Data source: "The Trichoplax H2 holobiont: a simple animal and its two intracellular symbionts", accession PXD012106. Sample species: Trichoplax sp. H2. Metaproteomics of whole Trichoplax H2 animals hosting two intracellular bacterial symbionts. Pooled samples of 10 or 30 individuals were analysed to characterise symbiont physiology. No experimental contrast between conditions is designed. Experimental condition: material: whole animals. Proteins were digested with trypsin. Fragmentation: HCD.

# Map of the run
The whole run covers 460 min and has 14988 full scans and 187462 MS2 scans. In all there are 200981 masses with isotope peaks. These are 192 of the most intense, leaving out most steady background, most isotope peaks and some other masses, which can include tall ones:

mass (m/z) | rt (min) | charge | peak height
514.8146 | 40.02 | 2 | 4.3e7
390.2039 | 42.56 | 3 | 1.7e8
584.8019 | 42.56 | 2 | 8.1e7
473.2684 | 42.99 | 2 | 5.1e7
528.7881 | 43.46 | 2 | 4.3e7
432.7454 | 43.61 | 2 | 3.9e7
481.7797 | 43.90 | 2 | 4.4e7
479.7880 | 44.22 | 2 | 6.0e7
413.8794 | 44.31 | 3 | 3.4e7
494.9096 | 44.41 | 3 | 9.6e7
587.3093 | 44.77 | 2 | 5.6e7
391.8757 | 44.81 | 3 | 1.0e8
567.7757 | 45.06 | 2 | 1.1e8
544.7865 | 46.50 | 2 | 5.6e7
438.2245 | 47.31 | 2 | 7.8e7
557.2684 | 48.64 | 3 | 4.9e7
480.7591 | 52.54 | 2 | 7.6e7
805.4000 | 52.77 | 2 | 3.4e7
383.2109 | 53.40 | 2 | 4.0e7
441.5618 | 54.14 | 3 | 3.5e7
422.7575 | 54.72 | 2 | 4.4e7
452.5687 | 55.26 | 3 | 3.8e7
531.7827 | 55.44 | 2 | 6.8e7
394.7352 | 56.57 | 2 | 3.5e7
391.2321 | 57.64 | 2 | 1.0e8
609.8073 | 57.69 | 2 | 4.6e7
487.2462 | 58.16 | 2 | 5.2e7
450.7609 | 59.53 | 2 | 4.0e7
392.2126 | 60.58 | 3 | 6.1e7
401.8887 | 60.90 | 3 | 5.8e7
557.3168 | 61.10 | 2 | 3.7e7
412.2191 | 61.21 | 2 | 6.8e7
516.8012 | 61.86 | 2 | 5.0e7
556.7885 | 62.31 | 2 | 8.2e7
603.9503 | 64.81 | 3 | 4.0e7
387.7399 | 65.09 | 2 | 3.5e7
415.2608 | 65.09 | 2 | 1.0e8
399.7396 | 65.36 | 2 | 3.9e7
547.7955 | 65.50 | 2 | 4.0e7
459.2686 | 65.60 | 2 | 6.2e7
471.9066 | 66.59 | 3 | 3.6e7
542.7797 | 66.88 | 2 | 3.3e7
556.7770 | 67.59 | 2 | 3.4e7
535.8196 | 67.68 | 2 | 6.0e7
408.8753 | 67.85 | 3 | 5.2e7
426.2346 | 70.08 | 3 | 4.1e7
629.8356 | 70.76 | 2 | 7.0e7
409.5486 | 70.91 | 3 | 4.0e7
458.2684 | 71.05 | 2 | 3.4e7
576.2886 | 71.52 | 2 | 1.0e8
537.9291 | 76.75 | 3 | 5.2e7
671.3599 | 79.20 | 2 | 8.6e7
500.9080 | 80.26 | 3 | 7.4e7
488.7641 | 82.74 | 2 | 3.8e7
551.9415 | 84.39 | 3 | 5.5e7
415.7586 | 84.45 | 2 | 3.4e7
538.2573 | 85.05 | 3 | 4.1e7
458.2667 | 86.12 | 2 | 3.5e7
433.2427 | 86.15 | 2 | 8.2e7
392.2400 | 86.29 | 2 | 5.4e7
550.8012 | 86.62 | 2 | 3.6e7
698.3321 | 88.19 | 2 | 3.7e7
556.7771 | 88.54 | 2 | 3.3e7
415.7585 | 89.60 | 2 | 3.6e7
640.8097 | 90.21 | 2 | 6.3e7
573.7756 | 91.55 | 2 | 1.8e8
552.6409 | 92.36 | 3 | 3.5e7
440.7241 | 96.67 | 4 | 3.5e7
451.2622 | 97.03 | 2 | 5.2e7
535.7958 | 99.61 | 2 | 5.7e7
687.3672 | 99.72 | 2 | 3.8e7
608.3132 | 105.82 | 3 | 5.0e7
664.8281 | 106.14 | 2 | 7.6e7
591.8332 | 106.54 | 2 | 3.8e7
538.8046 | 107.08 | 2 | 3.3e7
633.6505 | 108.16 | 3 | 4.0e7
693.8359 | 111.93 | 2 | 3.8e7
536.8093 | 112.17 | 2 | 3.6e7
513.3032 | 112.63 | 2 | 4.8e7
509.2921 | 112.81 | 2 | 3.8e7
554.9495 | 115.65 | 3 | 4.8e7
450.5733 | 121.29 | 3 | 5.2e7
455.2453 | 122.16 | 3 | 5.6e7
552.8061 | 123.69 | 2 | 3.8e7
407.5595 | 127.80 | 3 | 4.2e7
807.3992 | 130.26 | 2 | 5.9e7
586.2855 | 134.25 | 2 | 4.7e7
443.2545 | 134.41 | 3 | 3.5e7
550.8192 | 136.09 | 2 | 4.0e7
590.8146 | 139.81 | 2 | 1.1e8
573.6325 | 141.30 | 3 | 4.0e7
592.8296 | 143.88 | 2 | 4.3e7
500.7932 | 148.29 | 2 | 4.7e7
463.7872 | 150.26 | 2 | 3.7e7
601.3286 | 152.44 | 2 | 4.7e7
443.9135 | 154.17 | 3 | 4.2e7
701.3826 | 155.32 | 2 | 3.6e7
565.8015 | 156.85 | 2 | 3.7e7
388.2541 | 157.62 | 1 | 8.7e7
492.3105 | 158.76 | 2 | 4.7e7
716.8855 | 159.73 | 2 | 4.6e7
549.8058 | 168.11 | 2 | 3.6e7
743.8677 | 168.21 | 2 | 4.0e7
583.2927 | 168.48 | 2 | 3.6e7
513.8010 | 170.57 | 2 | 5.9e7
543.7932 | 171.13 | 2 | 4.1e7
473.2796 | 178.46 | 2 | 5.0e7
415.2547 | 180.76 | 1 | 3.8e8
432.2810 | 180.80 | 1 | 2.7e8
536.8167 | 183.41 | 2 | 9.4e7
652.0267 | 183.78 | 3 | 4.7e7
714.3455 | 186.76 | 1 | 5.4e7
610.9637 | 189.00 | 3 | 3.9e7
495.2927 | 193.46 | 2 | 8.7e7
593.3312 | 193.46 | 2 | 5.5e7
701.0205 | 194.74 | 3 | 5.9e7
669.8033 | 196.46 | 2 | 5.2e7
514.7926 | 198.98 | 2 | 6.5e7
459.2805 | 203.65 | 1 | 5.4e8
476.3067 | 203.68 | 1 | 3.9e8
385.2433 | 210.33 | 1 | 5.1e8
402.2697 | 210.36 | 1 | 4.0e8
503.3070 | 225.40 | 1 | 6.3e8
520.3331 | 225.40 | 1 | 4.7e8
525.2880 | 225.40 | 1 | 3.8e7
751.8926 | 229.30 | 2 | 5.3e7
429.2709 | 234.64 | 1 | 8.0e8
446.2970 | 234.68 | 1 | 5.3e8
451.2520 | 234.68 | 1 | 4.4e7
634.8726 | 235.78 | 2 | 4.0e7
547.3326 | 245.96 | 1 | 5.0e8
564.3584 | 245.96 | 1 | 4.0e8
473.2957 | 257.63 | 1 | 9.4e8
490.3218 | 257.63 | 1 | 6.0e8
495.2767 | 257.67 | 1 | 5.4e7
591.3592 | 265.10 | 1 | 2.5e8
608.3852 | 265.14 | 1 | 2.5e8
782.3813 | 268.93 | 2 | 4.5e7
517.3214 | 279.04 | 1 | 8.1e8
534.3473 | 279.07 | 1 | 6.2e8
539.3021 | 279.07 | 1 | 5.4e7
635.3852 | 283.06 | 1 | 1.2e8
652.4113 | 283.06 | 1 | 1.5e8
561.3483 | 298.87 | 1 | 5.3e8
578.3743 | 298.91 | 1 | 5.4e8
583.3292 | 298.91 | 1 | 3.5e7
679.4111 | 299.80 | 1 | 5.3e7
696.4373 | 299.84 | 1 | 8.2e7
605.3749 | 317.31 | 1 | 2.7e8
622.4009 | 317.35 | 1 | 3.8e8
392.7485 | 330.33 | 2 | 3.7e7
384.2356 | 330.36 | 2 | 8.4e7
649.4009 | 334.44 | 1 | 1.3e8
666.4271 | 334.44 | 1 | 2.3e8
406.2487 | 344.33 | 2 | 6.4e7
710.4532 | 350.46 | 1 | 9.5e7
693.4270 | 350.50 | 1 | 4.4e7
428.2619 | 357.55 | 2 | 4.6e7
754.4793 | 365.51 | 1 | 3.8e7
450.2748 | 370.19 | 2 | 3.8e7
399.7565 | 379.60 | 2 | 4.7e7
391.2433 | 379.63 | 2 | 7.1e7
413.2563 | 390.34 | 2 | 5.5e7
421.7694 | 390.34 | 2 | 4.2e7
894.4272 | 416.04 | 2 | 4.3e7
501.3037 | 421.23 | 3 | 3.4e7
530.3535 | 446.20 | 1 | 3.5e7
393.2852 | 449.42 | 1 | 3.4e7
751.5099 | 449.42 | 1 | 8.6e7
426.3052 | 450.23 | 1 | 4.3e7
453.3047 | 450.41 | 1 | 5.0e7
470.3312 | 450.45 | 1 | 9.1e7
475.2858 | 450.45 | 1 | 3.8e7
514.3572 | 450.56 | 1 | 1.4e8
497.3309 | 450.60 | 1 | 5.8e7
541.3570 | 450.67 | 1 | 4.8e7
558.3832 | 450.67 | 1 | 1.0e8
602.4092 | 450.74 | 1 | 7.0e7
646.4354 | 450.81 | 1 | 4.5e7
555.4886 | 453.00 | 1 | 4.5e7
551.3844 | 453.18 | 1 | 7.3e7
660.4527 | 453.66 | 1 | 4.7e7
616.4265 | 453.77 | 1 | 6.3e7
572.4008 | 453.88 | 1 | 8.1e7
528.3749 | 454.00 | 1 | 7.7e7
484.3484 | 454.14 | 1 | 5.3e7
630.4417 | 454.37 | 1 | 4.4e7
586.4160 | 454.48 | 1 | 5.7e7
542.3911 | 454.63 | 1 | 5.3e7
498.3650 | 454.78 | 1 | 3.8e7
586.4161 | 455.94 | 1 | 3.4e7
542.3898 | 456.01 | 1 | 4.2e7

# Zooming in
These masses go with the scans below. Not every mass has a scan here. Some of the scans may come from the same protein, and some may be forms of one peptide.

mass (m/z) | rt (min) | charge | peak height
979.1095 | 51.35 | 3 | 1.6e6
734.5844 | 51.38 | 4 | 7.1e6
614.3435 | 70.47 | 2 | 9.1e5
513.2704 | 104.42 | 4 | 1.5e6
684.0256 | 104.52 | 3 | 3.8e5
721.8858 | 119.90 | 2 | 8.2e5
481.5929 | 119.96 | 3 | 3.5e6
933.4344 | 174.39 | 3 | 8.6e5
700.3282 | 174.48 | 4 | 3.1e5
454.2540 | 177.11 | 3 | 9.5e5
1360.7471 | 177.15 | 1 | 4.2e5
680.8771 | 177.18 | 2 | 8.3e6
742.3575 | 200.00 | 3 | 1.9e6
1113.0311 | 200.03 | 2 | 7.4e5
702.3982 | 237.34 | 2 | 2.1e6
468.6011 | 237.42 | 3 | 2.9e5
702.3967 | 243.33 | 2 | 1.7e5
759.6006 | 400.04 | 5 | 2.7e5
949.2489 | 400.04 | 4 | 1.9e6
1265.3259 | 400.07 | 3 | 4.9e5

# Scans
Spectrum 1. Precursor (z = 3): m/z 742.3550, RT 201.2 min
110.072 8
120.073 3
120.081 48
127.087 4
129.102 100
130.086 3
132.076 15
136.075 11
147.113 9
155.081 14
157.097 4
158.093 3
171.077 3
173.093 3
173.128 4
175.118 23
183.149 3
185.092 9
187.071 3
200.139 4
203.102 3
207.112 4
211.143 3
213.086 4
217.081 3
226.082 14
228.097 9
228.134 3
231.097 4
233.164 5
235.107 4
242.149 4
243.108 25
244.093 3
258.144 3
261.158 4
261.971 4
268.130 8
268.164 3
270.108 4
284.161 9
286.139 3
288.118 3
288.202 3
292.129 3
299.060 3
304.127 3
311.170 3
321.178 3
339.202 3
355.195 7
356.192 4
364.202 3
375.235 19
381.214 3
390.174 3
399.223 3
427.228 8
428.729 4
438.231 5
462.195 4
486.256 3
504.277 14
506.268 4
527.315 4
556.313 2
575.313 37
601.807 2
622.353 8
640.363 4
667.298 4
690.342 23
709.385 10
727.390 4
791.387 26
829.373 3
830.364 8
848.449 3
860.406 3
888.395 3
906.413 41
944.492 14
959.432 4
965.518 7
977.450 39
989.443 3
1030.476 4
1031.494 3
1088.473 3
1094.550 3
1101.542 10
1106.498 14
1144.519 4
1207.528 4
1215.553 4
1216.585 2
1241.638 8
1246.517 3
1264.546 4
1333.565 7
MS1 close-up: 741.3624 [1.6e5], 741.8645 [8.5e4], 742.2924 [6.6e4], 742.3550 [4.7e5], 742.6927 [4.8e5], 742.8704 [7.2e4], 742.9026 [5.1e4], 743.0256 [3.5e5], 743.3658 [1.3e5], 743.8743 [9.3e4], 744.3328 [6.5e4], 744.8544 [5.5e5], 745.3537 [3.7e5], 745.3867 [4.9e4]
Labelled peaks: 175.118 = y(1)+; 288.202 = y(2)+; 375.235 = y(3)+; 504.277 = y(4)+; 575.313 = y(5)+; 690.342 = y(6)+; 791.387 = y(7)+; 906.413 = y(8)+; 977.450 = y(9)+; 1106.498 = y(10)+; 1207.528 = y(11)+; 242.149 = b(2)+; 339.202 = b(3)+; 640.363 = b(6)+; 727.390 = b(7)+; 364.202 = b(7)++; 158.093 = y(1)-NH3+; 888.395 = y(8)-H2O+; 959.432 = y(9)-H2O+; 1088.473 = y(10)-H2O+; 667.298 = y(13)-H2O++; 622.353 = b(6)-H2O+; 709.385 = b(7)-H2O+; 355.195 = b(7)-H2O++; 428.729 = b(8)-H2O++; 1101.542 = b(11)-H2O+; 157.097 = internal PS-CO; 185.092 = internal PS; 187.071 = internal AD; 203.102 = internal TE-CO; 207.112 = internal SF-CO; 213.086 = internal TE-H2O; 217.081 = internal DT; 231.097 = internal TE; 235.107 = internal SF; 268.130 = internal PST-H2O; 270.108 = internal GTE-H2O; 286.139 = internal PST; 288.118 = internal GTE; 292.129 = internal FSG; 399.223 = internal PSTI; 486.256 = internal PSTIS; 120.081 = immonium F
Best match: [Acetyl]-AKPSTISFSGTEADTDAESLR
Estimated confidence: 98%
From: cAMP-dependent protein kinase regulatory subunit (TRIADDRAFT_37279, B3RMG4, Trichoplax adhaerens)

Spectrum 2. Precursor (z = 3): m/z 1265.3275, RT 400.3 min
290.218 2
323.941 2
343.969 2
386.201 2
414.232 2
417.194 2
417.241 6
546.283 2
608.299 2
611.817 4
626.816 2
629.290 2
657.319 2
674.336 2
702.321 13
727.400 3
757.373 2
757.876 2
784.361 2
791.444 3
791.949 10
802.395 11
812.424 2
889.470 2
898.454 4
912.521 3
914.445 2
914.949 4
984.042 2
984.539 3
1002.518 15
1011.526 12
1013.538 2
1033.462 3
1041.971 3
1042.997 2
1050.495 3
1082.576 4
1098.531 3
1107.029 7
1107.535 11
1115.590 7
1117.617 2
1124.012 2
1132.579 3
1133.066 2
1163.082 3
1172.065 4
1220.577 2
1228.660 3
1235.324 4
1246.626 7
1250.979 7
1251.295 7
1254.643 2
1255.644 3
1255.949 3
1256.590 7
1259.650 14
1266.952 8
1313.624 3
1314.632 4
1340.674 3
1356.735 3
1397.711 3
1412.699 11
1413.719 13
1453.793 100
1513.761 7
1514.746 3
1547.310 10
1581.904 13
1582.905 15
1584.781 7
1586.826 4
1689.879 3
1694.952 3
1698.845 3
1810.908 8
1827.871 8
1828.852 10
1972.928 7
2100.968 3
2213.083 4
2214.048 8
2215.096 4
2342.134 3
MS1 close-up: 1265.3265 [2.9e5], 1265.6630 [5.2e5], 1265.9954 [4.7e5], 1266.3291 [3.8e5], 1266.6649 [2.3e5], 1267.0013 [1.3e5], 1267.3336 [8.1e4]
Labelled peaks: 417.241 = y(3)+; 546.283 = y(4)+; 674.336 = y(5)+; 802.395 = y(6)+; 1002.518 = y(8)+; 1115.590 = y(9)+; 1228.660 = y(10)+; 1356.735 = y(11)+; 1453.793 = y(12)+; 727.400 = y(12)++; 1581.904 = y(13)+; 791.444 = y(13)++; 1694.952 = y(14)+; 984.042 = y(17)++; 702.321 = b(6)+; 898.454 = b(8)+; 1011.526 = b(9)+; 1082.576 = b(10)+; 1313.624 = b(12)+; 657.319 = b(12)++; 1412.699 = b(13)+; 1513.761 = b(14)+; 757.373 = b(14)++; 1584.781 = b(15)+; 1698.845 = b(16)+; 1827.871 = b(17)+; 914.445 = b(17)++; 1050.495 = b(20)++; 2213.083 = b(21)+; 1107.029 = b(21)++; 1132.579 = y(20)-NH3++; 1041.971 = b(20)-NH3++; 1098.531 = b(21)-NH3++; 1259.650 = precursor-NH3+++; 386.201 = internal VTAN; 757.876 = b(14)++ M+1; 914.949 = b(17)++ M+1; 984.539 = y(17)++ M+1; 1107.535 = b(21)++ M+1; 1314.632 = b(12)+ M+1; 1582.905 = y(13)+ M+1
Best match: AC[Carbamidomethyl]NVTRPVIAC[Carbamidomethyl]AVTANEGSQLKPQILSIQQEIER
Estimated confidence: 99%
From: Hoip-prov protein (TRIADDRAFT_51156, B3SCL5, Trichoplax adhaerens)

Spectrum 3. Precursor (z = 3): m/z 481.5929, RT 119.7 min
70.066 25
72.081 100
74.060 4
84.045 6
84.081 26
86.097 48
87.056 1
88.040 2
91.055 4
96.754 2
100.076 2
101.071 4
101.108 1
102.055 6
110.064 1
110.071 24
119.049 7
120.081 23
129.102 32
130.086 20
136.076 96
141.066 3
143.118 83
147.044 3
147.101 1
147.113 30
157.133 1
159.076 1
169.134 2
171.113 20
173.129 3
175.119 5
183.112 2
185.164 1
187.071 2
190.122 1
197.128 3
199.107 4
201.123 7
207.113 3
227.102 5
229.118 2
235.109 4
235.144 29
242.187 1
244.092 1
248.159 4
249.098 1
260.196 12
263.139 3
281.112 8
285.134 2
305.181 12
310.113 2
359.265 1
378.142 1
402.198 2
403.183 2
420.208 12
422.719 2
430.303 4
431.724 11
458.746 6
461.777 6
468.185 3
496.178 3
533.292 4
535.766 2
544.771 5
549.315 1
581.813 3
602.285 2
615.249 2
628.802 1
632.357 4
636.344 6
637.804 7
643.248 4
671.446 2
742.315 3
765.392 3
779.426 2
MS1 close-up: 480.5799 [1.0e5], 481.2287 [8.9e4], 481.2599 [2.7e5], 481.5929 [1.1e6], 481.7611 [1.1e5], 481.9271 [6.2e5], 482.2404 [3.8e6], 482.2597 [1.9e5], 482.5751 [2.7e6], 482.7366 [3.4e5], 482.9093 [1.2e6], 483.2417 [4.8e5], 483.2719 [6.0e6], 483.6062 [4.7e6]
Labelled peaks: 147.113 = y(1)+; 74.060 = y(1)++; 260.196 = y(2)+; 359.265 = y(3)+; 430.303 = y(4)+; 671.446 = y(6)+; 461.777 = y(8)++; 263.139 = b(2)+; 129.102 = y(1)-H2O+; 130.086 = y(1)-NH3+; 242.187 = y(2)-H2O+; 581.813 = y(10)-H2O++; 235.144 = a(2)+; 143.118 = internal AV-CO; 171.113 = internal AV; 201.123 = internal VE-CO; 229.118 = internal VE; 72.081 = immonium V; 84.045 = immonium E-H2O; 84.081 = immonium K-NH3; 86.097 = immonium L/I; 87.056 = immonium N; 101.071 = immonium Q; 101.108 = immonium K; 102.055 = immonium E; 110.071 = immonium H; 136.076 = immonium Y
Best match: YVEEHNLQAVLK
Estimated confidence: 99%
From: cAMP-dependent protein kinase regulatory subunit (TRIADDRAFT_37279, B3RMG4, Trichoplax adhaerens)

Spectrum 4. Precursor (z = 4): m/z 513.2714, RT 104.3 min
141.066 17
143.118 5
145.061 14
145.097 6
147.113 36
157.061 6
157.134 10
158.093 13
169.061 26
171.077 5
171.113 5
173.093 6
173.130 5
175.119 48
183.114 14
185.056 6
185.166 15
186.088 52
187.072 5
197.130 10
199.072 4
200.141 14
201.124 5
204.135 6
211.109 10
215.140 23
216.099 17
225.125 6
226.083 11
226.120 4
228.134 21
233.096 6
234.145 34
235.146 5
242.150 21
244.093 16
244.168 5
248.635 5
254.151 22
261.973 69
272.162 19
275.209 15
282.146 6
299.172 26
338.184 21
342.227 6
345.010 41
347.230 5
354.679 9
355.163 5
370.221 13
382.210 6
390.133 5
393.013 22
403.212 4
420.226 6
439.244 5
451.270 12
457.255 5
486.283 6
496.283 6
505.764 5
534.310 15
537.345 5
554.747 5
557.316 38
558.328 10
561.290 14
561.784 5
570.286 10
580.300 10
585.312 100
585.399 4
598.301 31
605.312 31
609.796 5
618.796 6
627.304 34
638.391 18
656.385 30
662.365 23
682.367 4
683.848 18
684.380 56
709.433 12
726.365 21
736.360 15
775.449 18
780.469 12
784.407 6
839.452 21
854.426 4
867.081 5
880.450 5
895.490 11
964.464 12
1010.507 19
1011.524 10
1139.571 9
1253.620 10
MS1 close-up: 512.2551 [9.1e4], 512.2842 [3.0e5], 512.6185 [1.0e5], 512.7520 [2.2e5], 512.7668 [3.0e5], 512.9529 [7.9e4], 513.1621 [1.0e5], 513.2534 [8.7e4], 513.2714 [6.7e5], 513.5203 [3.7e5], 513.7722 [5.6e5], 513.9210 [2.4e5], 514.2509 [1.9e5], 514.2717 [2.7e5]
Labelled peaks: 147.113 = y(1)+; 275.209 = y(2)+; 537.345 = y(4)+; 638.391 = y(5)+; 709.433 = y(6)+; 780.469 = y(7)+; 895.490 = y(8)+; 299.172 = y(8)+++; 1010.507 = y(9)+; 505.764 = y(9)++; 1139.571 = y(10)+; 570.286 = y(10)++; 1253.620 = y(11)+; 627.304 = y(11)++; 683.848 = y(12)++; 370.221 = b(4)+; 457.255 = b(5)+; 585.312 = b(7)+; 684.380 = b(8)+; 561.290 = y(10)-H2O++; 618.796 = y(11)-NH3++; 439.244 = b(5)-H2O+; 248.635 = b(6)-H2O++; 342.227 = a(4)+; 557.316 = a(7)+; 656.385 = a(8)+; 216.099 = internal SGA; 228.134 = internal GAV
Best match: RGGVSGAVINEDDAATYVKK
Estimated confidence: 99%
From: cAMP-dependent protein kinase regulatory subunit (TRIADDRAFT_37279, B3RMG4, Trichoplax adhaerens)

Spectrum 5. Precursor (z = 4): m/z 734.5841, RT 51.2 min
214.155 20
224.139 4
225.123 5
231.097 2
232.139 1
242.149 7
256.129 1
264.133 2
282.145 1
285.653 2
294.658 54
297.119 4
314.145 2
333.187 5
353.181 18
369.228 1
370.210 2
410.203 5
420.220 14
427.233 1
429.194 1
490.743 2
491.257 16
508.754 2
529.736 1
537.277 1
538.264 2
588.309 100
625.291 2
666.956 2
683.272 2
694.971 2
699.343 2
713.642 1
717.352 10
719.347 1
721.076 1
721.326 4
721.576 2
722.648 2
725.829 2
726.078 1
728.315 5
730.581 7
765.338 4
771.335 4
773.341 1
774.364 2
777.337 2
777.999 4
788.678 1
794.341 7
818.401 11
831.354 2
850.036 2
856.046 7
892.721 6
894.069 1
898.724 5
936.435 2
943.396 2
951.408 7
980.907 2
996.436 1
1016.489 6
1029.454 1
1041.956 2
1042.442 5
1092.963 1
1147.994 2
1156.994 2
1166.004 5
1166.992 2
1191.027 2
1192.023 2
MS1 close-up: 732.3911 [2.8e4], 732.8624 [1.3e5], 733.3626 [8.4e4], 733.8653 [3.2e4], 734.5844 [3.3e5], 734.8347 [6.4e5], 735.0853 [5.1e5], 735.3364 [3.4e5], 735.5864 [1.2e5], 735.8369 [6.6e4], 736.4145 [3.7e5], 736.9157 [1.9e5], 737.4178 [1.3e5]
Labelled peaks: 232.139 = y(2)+; 333.187 = y(3)+; 420.220 = y(4)+; 491.257 = y(5)+; 588.309 = y(6)+; 294.658 = y(6)++; 717.352 = y(7)+; 818.401 = y(8)+; 1016.489 = y(10)+; 508.754 = y(10)++; 765.338 = y(21)+++; 1191.027 = y(22)++; 794.341 = y(22)+++; 856.046 = y(24)+++; 898.724 = y(25)+++; 936.435 = y(26)+++; 242.149 = b(2)+; 370.210 = b(3)+; 427.233 = b(4)+; 285.653 = y(6)-H2O++; 699.343 = y(7)-H2O+; 224.139 = b(2)-H2O+; 225.123 = b(2)-NH3+; 353.181 = b(3)-NH3+; 410.203 = b(4)-NH3+; 537.277 = b(5)-H2O+; 538.264 = b(5)-NH3+; 625.291 = b(6)-NH3+; 1042.442 = b(10)-H2O+; 951.408 = b(17)-H2O++; 1166.004 = b(21)-NH3++; 214.155 = a(2)+; 231.097 = internal TE; 256.129 = internal PAS; 314.145 = internal QGQ; 429.194 = internal EPTT
Best match: QLQGQSSSEDSKDRDEEPTTEPASTGR
Estimated confidence: 99%
From: cAMP-dependent protein kinase regulatory subunit (TRIADDRAFT_37279, B3RMG4, Trichoplax adhaerens)

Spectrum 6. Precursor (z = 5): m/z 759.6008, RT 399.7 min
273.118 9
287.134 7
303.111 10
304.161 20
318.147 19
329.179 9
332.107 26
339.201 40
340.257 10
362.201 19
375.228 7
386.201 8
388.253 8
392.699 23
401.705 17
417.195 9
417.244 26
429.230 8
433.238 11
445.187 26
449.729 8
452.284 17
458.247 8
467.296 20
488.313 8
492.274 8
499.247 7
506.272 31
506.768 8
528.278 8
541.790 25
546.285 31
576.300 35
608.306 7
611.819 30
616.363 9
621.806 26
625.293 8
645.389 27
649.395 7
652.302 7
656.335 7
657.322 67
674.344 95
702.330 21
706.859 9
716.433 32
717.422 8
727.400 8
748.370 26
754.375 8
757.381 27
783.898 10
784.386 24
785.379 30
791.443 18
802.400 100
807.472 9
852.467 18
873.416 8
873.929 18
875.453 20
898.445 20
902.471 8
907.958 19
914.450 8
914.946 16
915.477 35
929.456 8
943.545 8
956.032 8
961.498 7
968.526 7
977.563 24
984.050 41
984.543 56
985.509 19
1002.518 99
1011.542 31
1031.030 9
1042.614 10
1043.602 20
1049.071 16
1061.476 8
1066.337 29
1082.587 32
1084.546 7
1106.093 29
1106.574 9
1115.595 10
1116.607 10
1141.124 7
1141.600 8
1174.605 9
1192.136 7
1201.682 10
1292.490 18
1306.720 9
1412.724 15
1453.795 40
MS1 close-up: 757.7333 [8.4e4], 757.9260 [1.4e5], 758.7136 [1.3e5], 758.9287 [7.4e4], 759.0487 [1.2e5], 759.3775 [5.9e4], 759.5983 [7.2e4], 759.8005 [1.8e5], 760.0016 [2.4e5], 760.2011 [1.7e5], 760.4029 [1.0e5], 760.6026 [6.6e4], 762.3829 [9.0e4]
The same neutral mass as scan 2, in a different charge state. Recurring here: scan 2's y(5)+, y(6)+, y(8)+, y(9)+, y(12)+, y(12)++, y(13)++ and y(17)++.
Labelled peaks: 304.161 = y(2)+; 417.244 = y(3)+; 546.285 = y(4)+; 674.344 = y(5)+; 802.400 = y(6)+; 401.705 = y(6)++; 915.477 = y(7)+; 458.247 = y(7)++; 1002.518 = y(8)+; 1115.595 = y(9)+; 1453.795 = y(12)+; 727.400 = y(12)++; 791.443 = y(13)++; 984.050 = y(17)++; 445.187 = b(4)+; 702.330 = b(6)+; 898.445 = b(8)+; 449.729 = b(8)++; 1011.542 = b(9)+; 506.272 = b(9)++; 1082.587 = b(10)+; 541.790 = b(10)++; 621.806 = b(11)++; 657.322 = b(12)++; 1412.724 = b(13)+; 706.859 = b(13)++; 757.381 = b(14)++; 914.450 = b(17)++; 287.134 = y(2)-NH3+; 528.278 = y(4)-H2O+; 656.335 = y(5)-H2O+; 784.386 = y(6)-H2O+; 785.379 = y(6)-NH3+; 392.699 = y(6)-H2O++; 748.370 = b(14)-H2O++; 783.898 = b(15)-H2O++; 273.118 = internal GSQ; 303.111 = internal AC[Carbamidomethyl]A; 329.179 = internal SQL; 339.201 = internal PQI; 386.201 = internal VTAN; 452.284 = internal PQIL; 467.296 = internal QLKP; 499.247 = internal IQQE; 914.946 = b(17)++ M+1; 1116.607 = y(9)+ M+1
Best match: AC[Carbamidomethyl]NVTRPVIAC[Carbamidomethyl]AVTANEGSQLKPQILSIQQEIER
Estimated confidence: 99%
From: Hoip-prov protein (TRIADDRAFT_51156, B3SCL5, Trichoplax adhaerens)

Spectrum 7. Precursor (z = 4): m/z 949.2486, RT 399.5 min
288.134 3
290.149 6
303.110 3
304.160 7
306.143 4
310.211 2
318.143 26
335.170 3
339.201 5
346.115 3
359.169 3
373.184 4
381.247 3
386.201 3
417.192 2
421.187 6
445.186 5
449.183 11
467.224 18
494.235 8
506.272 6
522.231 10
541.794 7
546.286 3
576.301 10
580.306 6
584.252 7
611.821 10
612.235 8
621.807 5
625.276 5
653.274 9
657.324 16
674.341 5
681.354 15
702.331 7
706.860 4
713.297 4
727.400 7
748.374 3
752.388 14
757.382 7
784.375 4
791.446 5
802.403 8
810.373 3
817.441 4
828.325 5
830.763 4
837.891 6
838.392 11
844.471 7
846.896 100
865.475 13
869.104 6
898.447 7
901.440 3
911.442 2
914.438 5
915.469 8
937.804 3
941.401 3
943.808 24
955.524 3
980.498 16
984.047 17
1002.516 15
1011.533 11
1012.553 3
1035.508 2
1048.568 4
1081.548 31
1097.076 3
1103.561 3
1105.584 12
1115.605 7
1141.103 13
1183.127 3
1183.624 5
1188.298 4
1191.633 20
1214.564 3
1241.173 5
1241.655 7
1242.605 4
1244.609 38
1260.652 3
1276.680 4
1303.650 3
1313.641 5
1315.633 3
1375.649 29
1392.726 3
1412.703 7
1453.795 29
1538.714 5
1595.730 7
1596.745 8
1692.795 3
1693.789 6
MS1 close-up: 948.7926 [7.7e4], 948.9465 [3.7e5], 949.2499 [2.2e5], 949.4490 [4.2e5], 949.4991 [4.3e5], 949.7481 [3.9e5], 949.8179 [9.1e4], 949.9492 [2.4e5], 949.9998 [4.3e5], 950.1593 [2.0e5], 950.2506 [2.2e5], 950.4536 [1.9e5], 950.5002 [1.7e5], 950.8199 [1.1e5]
The same neutral mass as scan 6, in a different charge state and at about the same time. Shared peaks include that scan's y(5)+, y(6)+, y(8)+, y(9)+, y(12)+, y(12)++, y(13)++ and y(17)++.
Labelled peaks: 304.160 = y(2)+; 546.286 = y(4)+; 674.341 = y(5)+; 802.403 = y(6)+; 1002.516 = y(8)+; 1115.605 = y(9)+; 1453.795 = y(12)+; 727.400 = y(12)++; 791.446 = y(13)++; 955.524 = y(16)++; 984.047 = y(17)++; 1048.568 = y(18)++; 1105.584 = y(19)++; 1141.103 = y(20)++; 1191.633 = y(21)++; 1241.173 = y(22)++; 1276.680 = y(23)++; 1188.298 = y(32)+++; 1241.655 = y(33)+++; 346.115 = b(3)+; 445.186 = b(4)+; 702.331 = b(6)+; 898.447 = b(8)+; 1011.533 = b(9)+; 506.272 = b(9)++; 541.794 = b(10)++; 1242.605 = b(11)+; 621.807 = b(11)++; 1313.641 = b(12)+; 657.324 = b(12)++; 1412.703 = b(13)+; 706.860 = b(13)++; 757.382 = b(14)++; 914.438 = b(17)++; 1097.076 = y(19)-NH3++; 1183.127 = y(21)-NH3++; 748.374 = b(14)-H2O++; 784.375 = b(15)-NH3++; 417.192 = a(4)+; 303.110 = internal AC[Carbamidomethyl]A; 310.211 = internal PVI; 339.201 = internal PQI; 381.247 = internal PVIA; 386.201 = internal VTAN; 1183.624 = y(21)-NH3++ M+1
Best match: AC[Carbamidomethyl]NVTRPVIAC[Carbamidomethyl]AVTANEGSQLKPQILSIQQEIER
Estimated confidence: 99%
From: Hoip-prov protein (TRIADDRAFT_51156, B3SCL5, Trichoplax adhaerens)
Likely co-fragmented peptide: GFPGYMYTDLATIYER [z=2] - 359.169 = b(4)+; 467.224 = y(3)+; 522.231 = b(5)+; 580.306 = y(4)+; 653.274 = b(6)+; 681.354 = y(5)+; 752.388 = y(6)+; 865.475 = y(7)+; 980.498 = y(8)+; 1081.548 = y(9)+; 1244.609 = y(10)+; 1375.649 = y(11)+; 1538.714 = y(12)+; 1595.730 = y(13)+; 1692.795 = y(14)+

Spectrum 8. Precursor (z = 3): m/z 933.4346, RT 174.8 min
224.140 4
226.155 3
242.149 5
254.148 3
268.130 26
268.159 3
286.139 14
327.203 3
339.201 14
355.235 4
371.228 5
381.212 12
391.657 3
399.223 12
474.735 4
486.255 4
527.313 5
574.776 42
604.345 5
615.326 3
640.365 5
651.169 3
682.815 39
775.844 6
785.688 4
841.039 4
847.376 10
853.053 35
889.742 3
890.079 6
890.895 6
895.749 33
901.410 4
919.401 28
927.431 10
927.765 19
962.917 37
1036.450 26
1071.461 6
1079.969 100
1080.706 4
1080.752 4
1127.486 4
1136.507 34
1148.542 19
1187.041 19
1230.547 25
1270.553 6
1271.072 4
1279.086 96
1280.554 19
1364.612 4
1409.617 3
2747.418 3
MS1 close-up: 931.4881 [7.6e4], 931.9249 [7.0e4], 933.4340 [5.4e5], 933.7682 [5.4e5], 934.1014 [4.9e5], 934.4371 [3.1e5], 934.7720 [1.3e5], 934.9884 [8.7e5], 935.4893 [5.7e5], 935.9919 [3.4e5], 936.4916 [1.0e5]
Against scan 1, the neutral mass is about 573.24 Da heavier. Shared peaks include that scan's b(2)+, b(3)+ and b(6)+. Moved by the same mass: scan 1's y(5)+ to 1148.542 (y(9)+ here), y(7)+ to 1364.612 (y(11)+ here).
Labelled peaks: 474.735 = y(7)++; 1148.542 = y(9)+; 574.776 = y(9)++; 1364.612 = y(11)+; 682.815 = y(11)++; 775.844 = y(13)++; 890.895 = y(15)++; 919.401 = y(16)++; 962.917 = y(17)++; 1036.450 = y(18)++; 1079.969 = y(19)++; 1136.507 = y(20)++; 1187.041 = y(21)++; 1230.547 = y(22)++; 1279.086 = y(23)++; 853.053 = y(23)+++; 895.749 = y(24)+++; 242.149 = b(2)+; 339.201 = b(3)+; 640.365 = b(6)+; 1071.461 = y(19)-NH3++; 1270.553 = y(23)-NH3++; 224.140 = b(2)-H2O+; 927.431 = precursor-H2O+++; 927.765 = precursor-NH3+++; 226.155 = internal KP; 268.130 = internal PST-H2O; 286.139 = internal PST; 399.223 = internal PSTI; 486.255 = internal PSTIS
Best match: [Acetyl]-AKPSTISFSGTEADTDAESLRQC[Carbamidomethyl]ER
Estimated confidence: 99%
From: cAMP-dependent protein kinase regulatory subunit (TRIADDRAFT_37279, B3RMG4, Trichoplax adhaerens)

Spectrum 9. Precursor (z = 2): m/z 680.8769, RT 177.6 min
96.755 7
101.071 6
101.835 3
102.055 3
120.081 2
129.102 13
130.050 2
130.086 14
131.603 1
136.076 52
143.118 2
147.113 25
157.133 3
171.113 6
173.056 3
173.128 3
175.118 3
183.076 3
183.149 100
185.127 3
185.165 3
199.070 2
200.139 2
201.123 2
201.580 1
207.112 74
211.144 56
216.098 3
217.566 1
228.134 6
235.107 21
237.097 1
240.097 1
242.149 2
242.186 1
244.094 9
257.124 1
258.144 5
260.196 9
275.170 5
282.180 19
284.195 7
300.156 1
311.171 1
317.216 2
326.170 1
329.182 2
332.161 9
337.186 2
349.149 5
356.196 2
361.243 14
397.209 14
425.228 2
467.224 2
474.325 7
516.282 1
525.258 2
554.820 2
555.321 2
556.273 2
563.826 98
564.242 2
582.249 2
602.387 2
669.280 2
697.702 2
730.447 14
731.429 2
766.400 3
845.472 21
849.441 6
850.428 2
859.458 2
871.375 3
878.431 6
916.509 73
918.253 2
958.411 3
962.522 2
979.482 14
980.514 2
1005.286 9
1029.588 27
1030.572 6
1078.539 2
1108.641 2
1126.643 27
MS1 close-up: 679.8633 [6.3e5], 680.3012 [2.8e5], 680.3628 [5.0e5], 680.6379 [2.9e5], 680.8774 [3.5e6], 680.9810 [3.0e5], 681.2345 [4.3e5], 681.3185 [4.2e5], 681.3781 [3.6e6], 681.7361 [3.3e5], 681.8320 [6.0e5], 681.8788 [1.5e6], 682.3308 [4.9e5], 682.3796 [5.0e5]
Labelled peaks: 147.113 = y(1)+; 260.196 = y(2)+; 361.243 = y(3)+; 474.325 = y(4)+; 602.387 = y(5)+; 730.447 = y(6)+; 845.472 = y(7)+; 916.509 = y(8)+; 1029.588 = y(9)+; 1126.643 = y(10)+; 563.826 = y(10)++; 235.107 = b(2)+; 332.161 = b(3)+; 516.282 = b(5)+; 129.102 = y(1)-H2O+; 130.086 = y(1)-NH3+; 242.186 = y(2)-H2O+; 1108.641 = y(10)-H2O+; 554.820 = y(10)-H2O++; 207.112 = a(2)+; 157.133 = internal LA-CO; 183.149 = internal PL-CO; 185.127 = internal LA; 211.144 = internal PL; 216.098 = internal DQ-CO; 242.149 = internal QL; 244.094 = internal DQ; 257.124 = internal QQ; 282.180 = internal PLA; 300.156 = internal LAD; 397.209 = internal PLAD; 101.071 = immonium Q; 136.076 = immonium Y; 555.321 = y(10)-H2O++ M+1
Best match: AYPLADQQLTIK
Estimated confidence: 99%
From: Hoip-prov protein (TRIADDRAFT_51156, B3SCL5, Trichoplax adhaerens)

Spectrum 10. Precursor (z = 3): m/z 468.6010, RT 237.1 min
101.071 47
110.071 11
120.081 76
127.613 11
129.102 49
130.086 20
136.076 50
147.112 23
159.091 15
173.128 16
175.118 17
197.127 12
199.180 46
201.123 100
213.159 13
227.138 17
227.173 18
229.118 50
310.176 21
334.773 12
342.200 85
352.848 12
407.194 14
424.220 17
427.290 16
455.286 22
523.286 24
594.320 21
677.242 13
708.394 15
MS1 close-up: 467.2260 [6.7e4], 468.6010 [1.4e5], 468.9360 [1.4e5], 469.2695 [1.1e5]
Labelled peaks: 147.112 = y(1)+; 310.176 = y(2)+; 424.220 = y(3)+; 523.286 = y(4)+; 594.320 = y(5)+; 227.173 = b(2)+; 342.200 = b(3)+; 455.286 = b(4)+; 129.102 = y(1)-H2O+; 130.086 = y(1)-NH3+; 407.194 = y(3)-NH3+; 199.180 = a(2)+; 427.290 = a(4)+; 201.123 = internal LD-CO; 213.159 = internal LV; 229.118 = internal LD; 101.071 = immonium Q; 136.076 = immonium Y
Best match: ILDLVQQAVNYK
Estimated confidence: 99%
From: Hoip-prov protein (TRIADDRAFT_51156, B3SCL5, Trichoplax adhaerens)

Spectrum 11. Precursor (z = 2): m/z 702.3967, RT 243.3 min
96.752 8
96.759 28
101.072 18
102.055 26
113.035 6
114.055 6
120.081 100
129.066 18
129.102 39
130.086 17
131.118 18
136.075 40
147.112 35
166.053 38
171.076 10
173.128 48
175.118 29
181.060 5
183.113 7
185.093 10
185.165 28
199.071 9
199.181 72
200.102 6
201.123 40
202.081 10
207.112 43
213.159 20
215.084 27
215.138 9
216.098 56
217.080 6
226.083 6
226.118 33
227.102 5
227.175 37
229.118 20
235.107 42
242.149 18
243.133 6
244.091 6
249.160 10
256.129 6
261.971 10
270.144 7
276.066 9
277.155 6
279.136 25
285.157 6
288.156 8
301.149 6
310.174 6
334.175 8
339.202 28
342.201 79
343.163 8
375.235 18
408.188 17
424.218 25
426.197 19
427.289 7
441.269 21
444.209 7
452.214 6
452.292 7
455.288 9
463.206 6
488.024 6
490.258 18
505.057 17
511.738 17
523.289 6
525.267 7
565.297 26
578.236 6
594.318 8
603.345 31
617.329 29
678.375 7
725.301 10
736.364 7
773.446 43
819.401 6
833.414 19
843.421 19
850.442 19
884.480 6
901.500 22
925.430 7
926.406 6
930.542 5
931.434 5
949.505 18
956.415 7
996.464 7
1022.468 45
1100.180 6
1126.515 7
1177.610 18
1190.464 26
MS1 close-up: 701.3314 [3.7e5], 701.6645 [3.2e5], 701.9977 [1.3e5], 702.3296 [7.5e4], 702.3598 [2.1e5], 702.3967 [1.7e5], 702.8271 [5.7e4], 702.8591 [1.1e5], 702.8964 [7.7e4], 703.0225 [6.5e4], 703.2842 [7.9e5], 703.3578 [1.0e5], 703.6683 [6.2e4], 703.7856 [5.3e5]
Same neutral mass as scan 10, in a different charge state, but 6 min later. Recurring here: scan 10's b(2)+, b(3)+, b(4)+, y(1)+, y(2)+, y(3)+, y(4)+ and y(5)+.
Labelled peaks: 147.112 = y(1)+; 310.174 = y(2)+; 424.218 = y(3)+; 523.289 = y(4)+; 594.318 = y(5)+; 850.442 = y(7)+; 949.505 = y(8)+; 1177.610 = y(10)+; 227.175 = b(2)+; 342.201 = b(3)+; 455.288 = b(4)+; 129.102 = y(1)-H2O+; 130.086 = y(1)-NH3+; 833.414 = y(7)-NH3+; 199.181 = a(2)+; 427.289 = a(4)+; 285.157 = internal AVN; 441.269 = internal LDLV; 101.072 = immonium Q; 136.075 = immonium Y
Best match: ILDLVQQAVNYK
Estimated confidence: 99%
From: Hoip-prov protein (TRIADDRAFT_51156, B3SCL5, Trichoplax adhaerens)

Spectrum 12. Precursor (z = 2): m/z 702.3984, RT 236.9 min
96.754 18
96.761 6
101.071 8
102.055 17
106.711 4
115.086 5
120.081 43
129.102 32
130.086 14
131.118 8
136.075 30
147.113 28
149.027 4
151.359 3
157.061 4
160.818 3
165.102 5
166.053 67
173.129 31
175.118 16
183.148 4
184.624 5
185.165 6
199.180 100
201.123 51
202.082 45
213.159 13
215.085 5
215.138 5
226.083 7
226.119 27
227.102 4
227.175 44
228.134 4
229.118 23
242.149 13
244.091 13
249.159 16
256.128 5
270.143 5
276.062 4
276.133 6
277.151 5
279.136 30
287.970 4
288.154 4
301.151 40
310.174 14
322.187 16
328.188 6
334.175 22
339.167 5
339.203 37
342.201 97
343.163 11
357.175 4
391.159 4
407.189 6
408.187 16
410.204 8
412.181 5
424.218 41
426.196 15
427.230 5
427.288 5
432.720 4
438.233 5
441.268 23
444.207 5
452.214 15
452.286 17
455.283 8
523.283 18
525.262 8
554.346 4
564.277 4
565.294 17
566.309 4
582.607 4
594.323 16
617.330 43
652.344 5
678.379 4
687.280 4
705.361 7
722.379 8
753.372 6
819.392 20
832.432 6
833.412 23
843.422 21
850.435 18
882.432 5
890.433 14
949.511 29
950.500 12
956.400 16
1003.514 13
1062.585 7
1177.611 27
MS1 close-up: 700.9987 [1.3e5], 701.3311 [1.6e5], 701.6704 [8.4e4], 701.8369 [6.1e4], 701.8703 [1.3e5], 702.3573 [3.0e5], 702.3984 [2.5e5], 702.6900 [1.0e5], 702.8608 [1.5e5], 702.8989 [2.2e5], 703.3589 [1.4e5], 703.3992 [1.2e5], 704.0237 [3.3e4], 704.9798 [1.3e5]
The same neutral mass as scan 10, in a different charge state and at about the same time. The peaks in common include that scan's b(2)+, b(3)+, b(4)+, y(1)+, y(2)+, y(3)+, y(4)+ and y(5)+.
Labelled peaks: 147.113 = y(1)+; 310.174 = y(2)+; 424.218 = y(3)+; 523.283 = y(4)+; 594.323 = y(5)+; 722.379 = y(6)+; 850.435 = y(7)+; 949.511 = y(8)+; 1062.585 = y(9)+; 1177.611 = y(10)+; 227.175 = b(2)+; 342.201 = b(3)+; 455.283 = b(4)+; 554.346 = b(5)+; 129.102 = y(1)-H2O+; 130.086 = y(1)-NH3+; 407.189 = y(3)-NH3+; 705.361 = y(6)-NH3+; 833.412 = y(7)-NH3+; 199.180 = a(2)+; 427.288 = a(4)+; 328.188 = internal DLV; 427.230 = internal VQQA; 441.268 = internal LDLV; 101.071 = immonium Q; 136.075 = immonium Y
Best match: ILDLVQQAVNYK
Estimated confidence: 99%
From: Hoip-prov protein (TRIADDRAFT_51156, B3SCL5, Trichoplax adhaerens)
Likely co-fragmented peptide: SNVVLAPLGDDFR [z=2] - 175.118 = y(1)+; 202.082 = b(2)+; 301.151 = b(3)+; 322.187 = y(2)+; 819.392 = y(7)+; 890.433 = y(8)+; 1003.514 = y(9)+

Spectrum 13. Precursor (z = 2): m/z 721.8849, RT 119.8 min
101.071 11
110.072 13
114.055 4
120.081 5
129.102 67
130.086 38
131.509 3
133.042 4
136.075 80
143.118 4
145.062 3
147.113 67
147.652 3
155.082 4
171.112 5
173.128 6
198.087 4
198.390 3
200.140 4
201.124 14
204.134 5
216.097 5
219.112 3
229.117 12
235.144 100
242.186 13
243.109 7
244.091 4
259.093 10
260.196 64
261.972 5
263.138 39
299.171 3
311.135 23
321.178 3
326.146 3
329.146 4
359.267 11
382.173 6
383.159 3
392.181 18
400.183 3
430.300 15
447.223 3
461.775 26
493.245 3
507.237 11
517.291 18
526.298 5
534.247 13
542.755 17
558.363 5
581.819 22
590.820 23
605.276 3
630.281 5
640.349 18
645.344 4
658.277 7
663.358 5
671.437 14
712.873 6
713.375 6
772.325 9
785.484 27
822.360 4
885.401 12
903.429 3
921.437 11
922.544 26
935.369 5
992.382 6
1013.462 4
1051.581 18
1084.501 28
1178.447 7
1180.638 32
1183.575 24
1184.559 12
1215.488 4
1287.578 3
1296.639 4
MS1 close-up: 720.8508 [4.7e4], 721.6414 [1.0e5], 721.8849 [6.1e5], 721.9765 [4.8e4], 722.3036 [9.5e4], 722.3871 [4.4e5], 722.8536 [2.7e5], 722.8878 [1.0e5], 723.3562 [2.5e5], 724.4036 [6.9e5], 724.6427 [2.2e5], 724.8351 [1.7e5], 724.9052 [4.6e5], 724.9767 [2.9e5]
The same neutral mass as scan 3, in a different charge state and at about the same time. Shared peaks include that scan's b(2)+, y(1)+, y(2)+, y(3)+, y(4)+, y(6)+ and y(8)++.
Labelled peaks: 147.113 = y(1)+; 260.196 = y(2)+; 359.267 = y(3)+; 430.300 = y(4)+; 558.363 = y(5)+; 671.437 = y(6)+; 785.484 = y(7)+; 922.544 = y(8)+; 461.775 = y(8)++; 1051.581 = y(9)+; 526.298 = y(9)++; 1180.638 = y(10)+; 590.820 = y(10)++; 640.349 = y(11)++; 263.138 = b(2)+; 392.181 = b(3)+; 658.277 = b(5)+; 772.325 = b(6)+; 885.401 = b(7)+; 1013.462 = b(8)+; 507.237 = b(8)++; 1084.501 = b(9)+; 542.755 = b(9)++; 1183.575 = b(10)+; 1296.639 = b(11)+; 129.102 = y(1)-H2O+; 130.086 = y(1)-NH3+; 242.186 = y(2)-H2O+; 517.291 = y(9)-H2O++; 581.819 = y(10)-H2O++; 534.247 = b(9)-NH3++; 235.144 = a(2)+; 712.873 = precursor-H2O++; 713.375 = precursor-NH3++; 143.118 = internal AV-CO; 171.112 = internal AV; 201.124 = internal VE-CO; 229.117 = internal VE; 259.093 = internal EE; 299.171 = internal QAV; 101.071 = immonium Q; 110.072 = immonium H; 136.075 = immonium Y
Best match: YVEEHNLQAVLK
Estimated confidence: 99%
From: cAMP-dependent protein kinase regulatory subunit (TRIADDRAFT_37279, B3RMG4, Trichoplax adhaerens)

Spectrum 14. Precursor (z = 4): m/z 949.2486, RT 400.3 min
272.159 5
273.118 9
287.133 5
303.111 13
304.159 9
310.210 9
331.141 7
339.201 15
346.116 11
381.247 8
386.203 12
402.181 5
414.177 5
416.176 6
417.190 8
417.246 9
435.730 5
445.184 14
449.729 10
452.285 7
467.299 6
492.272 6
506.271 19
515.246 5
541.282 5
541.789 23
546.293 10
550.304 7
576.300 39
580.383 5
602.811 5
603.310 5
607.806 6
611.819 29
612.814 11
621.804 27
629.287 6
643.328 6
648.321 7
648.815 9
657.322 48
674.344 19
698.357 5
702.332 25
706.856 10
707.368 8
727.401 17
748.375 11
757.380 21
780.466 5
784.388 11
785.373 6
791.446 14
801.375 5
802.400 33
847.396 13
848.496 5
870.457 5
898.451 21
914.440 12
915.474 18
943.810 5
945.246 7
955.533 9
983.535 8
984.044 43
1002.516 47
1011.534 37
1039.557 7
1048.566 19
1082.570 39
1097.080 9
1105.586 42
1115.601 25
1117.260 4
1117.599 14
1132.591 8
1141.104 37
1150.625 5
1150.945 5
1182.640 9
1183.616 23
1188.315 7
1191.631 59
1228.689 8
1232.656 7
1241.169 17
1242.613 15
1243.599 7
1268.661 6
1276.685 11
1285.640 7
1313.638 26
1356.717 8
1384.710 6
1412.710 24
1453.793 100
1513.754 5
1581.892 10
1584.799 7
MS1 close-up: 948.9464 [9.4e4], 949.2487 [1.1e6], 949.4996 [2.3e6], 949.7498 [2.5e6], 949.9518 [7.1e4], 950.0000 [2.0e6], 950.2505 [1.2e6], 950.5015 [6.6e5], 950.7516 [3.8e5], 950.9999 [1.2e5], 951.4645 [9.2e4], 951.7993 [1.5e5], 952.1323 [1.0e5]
The same precursor as scan 7. Shared peaks include that scan's y(16)++, y(17)++, y(18)++, y(19)++, y(20)++, y(21)++, y(22)++ and y(23)++.
Labelled peaks: 304.159 = y(2)+; 417.246 = y(3)+; 674.344 = y(5)+; 802.400 = y(6)+; 1002.516 = y(8)+; 1115.601 = y(9)+; 1228.689 = y(10)+; 1453.793 = y(12)+; 727.401 = y(12)++; 1581.892 = y(13)+; 791.446 = y(13)++; 955.533 = y(16)++; 984.044 = y(17)++; 1048.566 = y(18)++; 1105.586 = y(19)++; 1141.104 = y(20)++; 1191.631 = y(21)++; 1241.169 = y(22)++; 1276.685 = y(23)++; 1117.260 = y(30)+++; 346.116 = b(3)+; 445.184 = b(4)+; 702.332 = b(6)+; 898.451 = b(8)+; 449.729 = b(8)++; 1011.534 = b(9)+; 506.271 = b(9)++; 1082.570 = b(10)+; 541.789 = b(10)++; 621.804 = b(11)++; 1313.638 = b(12)+; 657.322 = b(12)++; 1412.710 = b(13)+; 706.856 = b(13)++; 1513.754 = b(14)+; 757.380 = b(14)++; 1584.799 = b(15)+; 914.440 = b(17)++; 287.133 = y(2)-NH3+; 784.388 = y(6)-H2O+; 785.373 = y(6)-NH3+; 1039.557 = y(18)-H2O++; 1097.080 = y(19)-NH3++; 1132.591 = y(20)-NH3++; 1232.656 = y(22)-NH3++; 648.321 = b(12)-H2O++; 648.815 = b(12)-NH3++; 748.375 = b(14)-H2O++; 417.190 = a(4)+; 870.457 = a(8)+; 983.535 = a(9)+; 1285.640 = a(12)+; 1384.710 = a(13)+; 272.159 = internal AVT; 273.118 = internal GSQ; 303.111 = internal AC[Carbamidomethyl]A; 310.210 = internal PVI; 331.141 = internal C[Carbamidomethyl]AV; 339.201 = internal PQI; 381.247 = internal PVIA; 386.203 = internal VTAN; 402.181 = internal AC[Carbamidomethyl]AV; 416.176 = internal TANE; 452.285 = internal PQIL; 467.299 = internal QLKP; 1117.599 = y(30)+++ M+1
Best match: AC[Carbamidomethyl]NVTRPVIAC[Carbamidomethyl]AVTANEGSQLKPQILSIQQEIER
Estimated confidence: 99%
From: Hoip-prov protein (TRIADDRAFT_51156, B3SCL5, Trichoplax adhaerens)

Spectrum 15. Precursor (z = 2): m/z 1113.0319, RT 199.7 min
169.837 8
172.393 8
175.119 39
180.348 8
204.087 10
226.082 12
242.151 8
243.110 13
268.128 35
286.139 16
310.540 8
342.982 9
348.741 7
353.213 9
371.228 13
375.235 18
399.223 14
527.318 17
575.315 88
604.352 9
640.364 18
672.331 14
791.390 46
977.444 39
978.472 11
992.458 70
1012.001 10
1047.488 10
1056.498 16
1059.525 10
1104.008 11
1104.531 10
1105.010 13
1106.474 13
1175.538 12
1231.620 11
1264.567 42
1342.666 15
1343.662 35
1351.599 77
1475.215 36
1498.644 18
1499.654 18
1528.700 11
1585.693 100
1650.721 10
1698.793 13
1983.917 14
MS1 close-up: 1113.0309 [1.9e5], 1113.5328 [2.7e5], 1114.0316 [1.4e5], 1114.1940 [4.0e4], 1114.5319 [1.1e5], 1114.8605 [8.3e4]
The same neutral mass as scan 1, in a different charge state, but 2 min earlier. Shared peaks include that scan's b(2)+, b(6)+, y(1)+, y(3)+, y(5)+, y(7)+, y(9)+ and y(10)+.
Labelled peaks: 175.119 = y(1)+; 375.235 = y(3)+; 575.315 = y(5)+; 791.390 = y(7)+; 977.444 = y(9)+; 1106.474 = y(10)+; 1264.567 = y(12)+; 1351.599 = y(13)+; 1498.644 = y(14)+; 1585.693 = y(15)+; 1698.793 = y(16)+; 1983.917 = y(19)+; 992.458 = y(19)++; 1056.498 = y(20)++; 242.151 = b(2)+; 640.364 = b(6)+; 1650.721 = b(16)+; 672.331 = y(6)-H2O+; 1047.488 = y(20)-H2O++; 1104.008 = precursor-H2O++; 1104.531 = precursor-NH3++; 268.128 = internal PST-H2O; 286.139 = internal PST; 399.223 = internal PSTI; 1499.654 = y(14)+ M+1
Best match: [Acetyl]-AKPSTISFSGTEADTDAESLR
Estimated confidence: 99%
From: cAMP-dependent protein kinase regulatory subunit (TRIADDRAFT_37279, B3RMG4, Trichoplax adhaerens)

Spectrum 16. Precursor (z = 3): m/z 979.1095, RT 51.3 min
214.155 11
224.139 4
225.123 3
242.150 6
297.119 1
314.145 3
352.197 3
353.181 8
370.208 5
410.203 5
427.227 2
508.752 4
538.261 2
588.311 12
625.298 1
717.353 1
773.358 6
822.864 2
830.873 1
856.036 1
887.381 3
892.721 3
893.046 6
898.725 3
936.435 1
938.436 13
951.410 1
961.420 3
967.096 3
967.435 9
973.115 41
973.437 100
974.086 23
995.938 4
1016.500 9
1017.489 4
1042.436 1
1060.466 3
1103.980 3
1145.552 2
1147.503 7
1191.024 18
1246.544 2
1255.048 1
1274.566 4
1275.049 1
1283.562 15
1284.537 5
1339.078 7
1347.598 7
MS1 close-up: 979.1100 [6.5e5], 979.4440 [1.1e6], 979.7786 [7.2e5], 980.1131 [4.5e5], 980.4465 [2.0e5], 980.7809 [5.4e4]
The same neutral mass as scan 5, at another charge and at about the same time. Shared peaks include scan 5's b(4)+, y(6)+, y(7)+, y(10)+, y(10)++, y(22)++, y(24)+++ and y(25)+++.
Labelled peaks: 588.311 = y(6)+; 717.353 = y(7)+; 1016.500 = y(10)+; 508.752 = y(10)++; 1145.552 = y(11)+; 1274.566 = y(12)+; 773.358 = y(14)++; 830.873 = y(15)++; 938.436 = y(17)++; 995.938 = y(18)++; 1103.980 = y(20)++; 1191.024 = y(22)++; 1255.048 = y(23)++; 1283.562 = y(24)++; 856.036 = y(24)+++; 1347.598 = y(25)++; 898.725 = y(25)+++; 242.150 = b(2)+; 370.208 = b(3)+; 427.227 = b(4)+; 1060.466 = b(10)+; 1147.503 = b(11)+; 1246.544 = y(23)-NH3++; 1275.049 = y(24)-NH3++; 1339.078 = y(25)-NH3++; 224.139 = b(2)-H2O+; 225.123 = b(2)-NH3+; 352.197 = b(3)-H2O+; 353.181 = b(3)-NH3+; 410.203 = b(4)-NH3+; 538.261 = b(5)-NH3+; 625.298 = b(6)-NH3+; 1042.436 = b(10)-H2O+; 822.864 = b(15)-NH3++; 887.381 = b(16)-NH3++; 951.410 = b(17)-H2O++; 214.155 = a(2)+; 973.115 = precursor-H2O+++; 973.437 = precursor-NH3+++; 314.145 = internal QGQ
Best match: QLQGQSSSEDSKDRDEEPTTEPASTGR
Estimated confidence: 99%
From: cAMP-dependent protein kinase regulatory subunit (TRIADDRAFT_37279, B3RMG4, Trichoplax adhaerens)

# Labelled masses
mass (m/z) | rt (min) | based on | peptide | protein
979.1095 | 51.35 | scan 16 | QLQGQSSSEDSKDRDEEPTTEPASTGR | cAMP-dependent protein kinase regulatory subunit (B3RMG4)
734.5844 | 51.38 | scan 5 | QLQGQSSSEDSKDRDEEPTTEPASTGR | cAMP-dependent protein kinase regulatory subunit (B3RMG4)
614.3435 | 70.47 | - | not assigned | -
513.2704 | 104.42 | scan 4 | RGGVSGAVINEDDAATYVKK | cAMP-dependent protein kinase regulatory subunit (B3RMG4)
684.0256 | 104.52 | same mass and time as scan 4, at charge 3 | RGGVSGAVINEDDAATYVKK | cAMP-dependent protein kinase regulatory subunit (B3RMG4)
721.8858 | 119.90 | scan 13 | YVEEHNLQAVLK | cAMP-dependent protein kinase regulatory subunit (B3RMG4)
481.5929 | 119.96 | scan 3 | YVEEHNLQAVLK | cAMP-dependent protein kinase regulatory subunit (B3RMG4)
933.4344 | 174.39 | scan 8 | [Acetyl]-AKPSTISFSGTEADTDAESLRQC[Carbamidomethyl]ER | cAMP-dependent protein kinase regulatory subunit (B3RMG4)
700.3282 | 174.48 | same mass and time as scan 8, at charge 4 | [Acetyl]-AKPSTISFSGTEADTDAESLRQC[Carbamidomethyl]ER | cAMP-dependent protein kinase regulatory subunit (B3RMG4)
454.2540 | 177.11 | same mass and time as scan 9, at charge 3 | AYPLADQQLTIK | Hoip-prov protein (B3SCL5)
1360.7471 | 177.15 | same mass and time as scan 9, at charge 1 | AYPLADQQLTIK | Hoip-prov protein (B3SCL5)
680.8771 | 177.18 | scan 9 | AYPLADQQLTIK | Hoip-prov protein (B3SCL5)
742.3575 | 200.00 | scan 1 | [Acetyl]-AKPSTISFSGTEADTDAESLR | cAMP-dependent protein kinase regulatory subunit (B3RMG4)
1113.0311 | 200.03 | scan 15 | [Acetyl]-AKPSTISFSGTEADTDAESLR | cAMP-dependent protein kinase regulatory subunit (B3RMG4)
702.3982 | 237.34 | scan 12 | ILDLVQQAVNYK | Hoip-prov protein (B3SCL5)
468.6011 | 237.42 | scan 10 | ILDLVQQAVNYK | Hoip-prov protein (B3SCL5)
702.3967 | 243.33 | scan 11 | ILDLVQQAVNYK | Hoip-prov protein (B3SCL5)
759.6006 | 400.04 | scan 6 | AC[Carbamidomethyl]NVTRPVIAC[Carbamidomethyl]AVTANEGSQLKPQILSIQQEIER | Hoip-prov protein (B3SCL5)
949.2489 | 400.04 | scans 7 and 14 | AC[Carbamidomethyl]NVTRPVIAC[Carbamidomethyl]AVTANEGSQLKPQILSIQQEIER | Hoip-prov protein (B3SCL5)
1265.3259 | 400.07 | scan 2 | AC[Carbamidomethyl]NVTRPVIAC[Carbamidomethyl]AVTANEGSQLKPQILSIQQEIER | Hoip-prov protein (B3SCL5)

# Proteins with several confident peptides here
- Scans 1, 3, 4, 5, 8, 13, 15 and 16: 5 peptides of cAMP-dependent protein kinase regulatory subunit (TRIADDRAFT_37279, B3RMG4, Trichoplax adhaerens). These scans cover residues 2-38, 69-95 and 98-117 of its 382 residues.
- Scans 2, 6, 7, 9, 10, 11, 12 and 14: 3 peptides of Hoip-prov protein (TRIADDRAFT_51156, B3SCL5, Trichoplax adhaerens). These scans cover residues 15-38 and 97-130 of its 133 residues.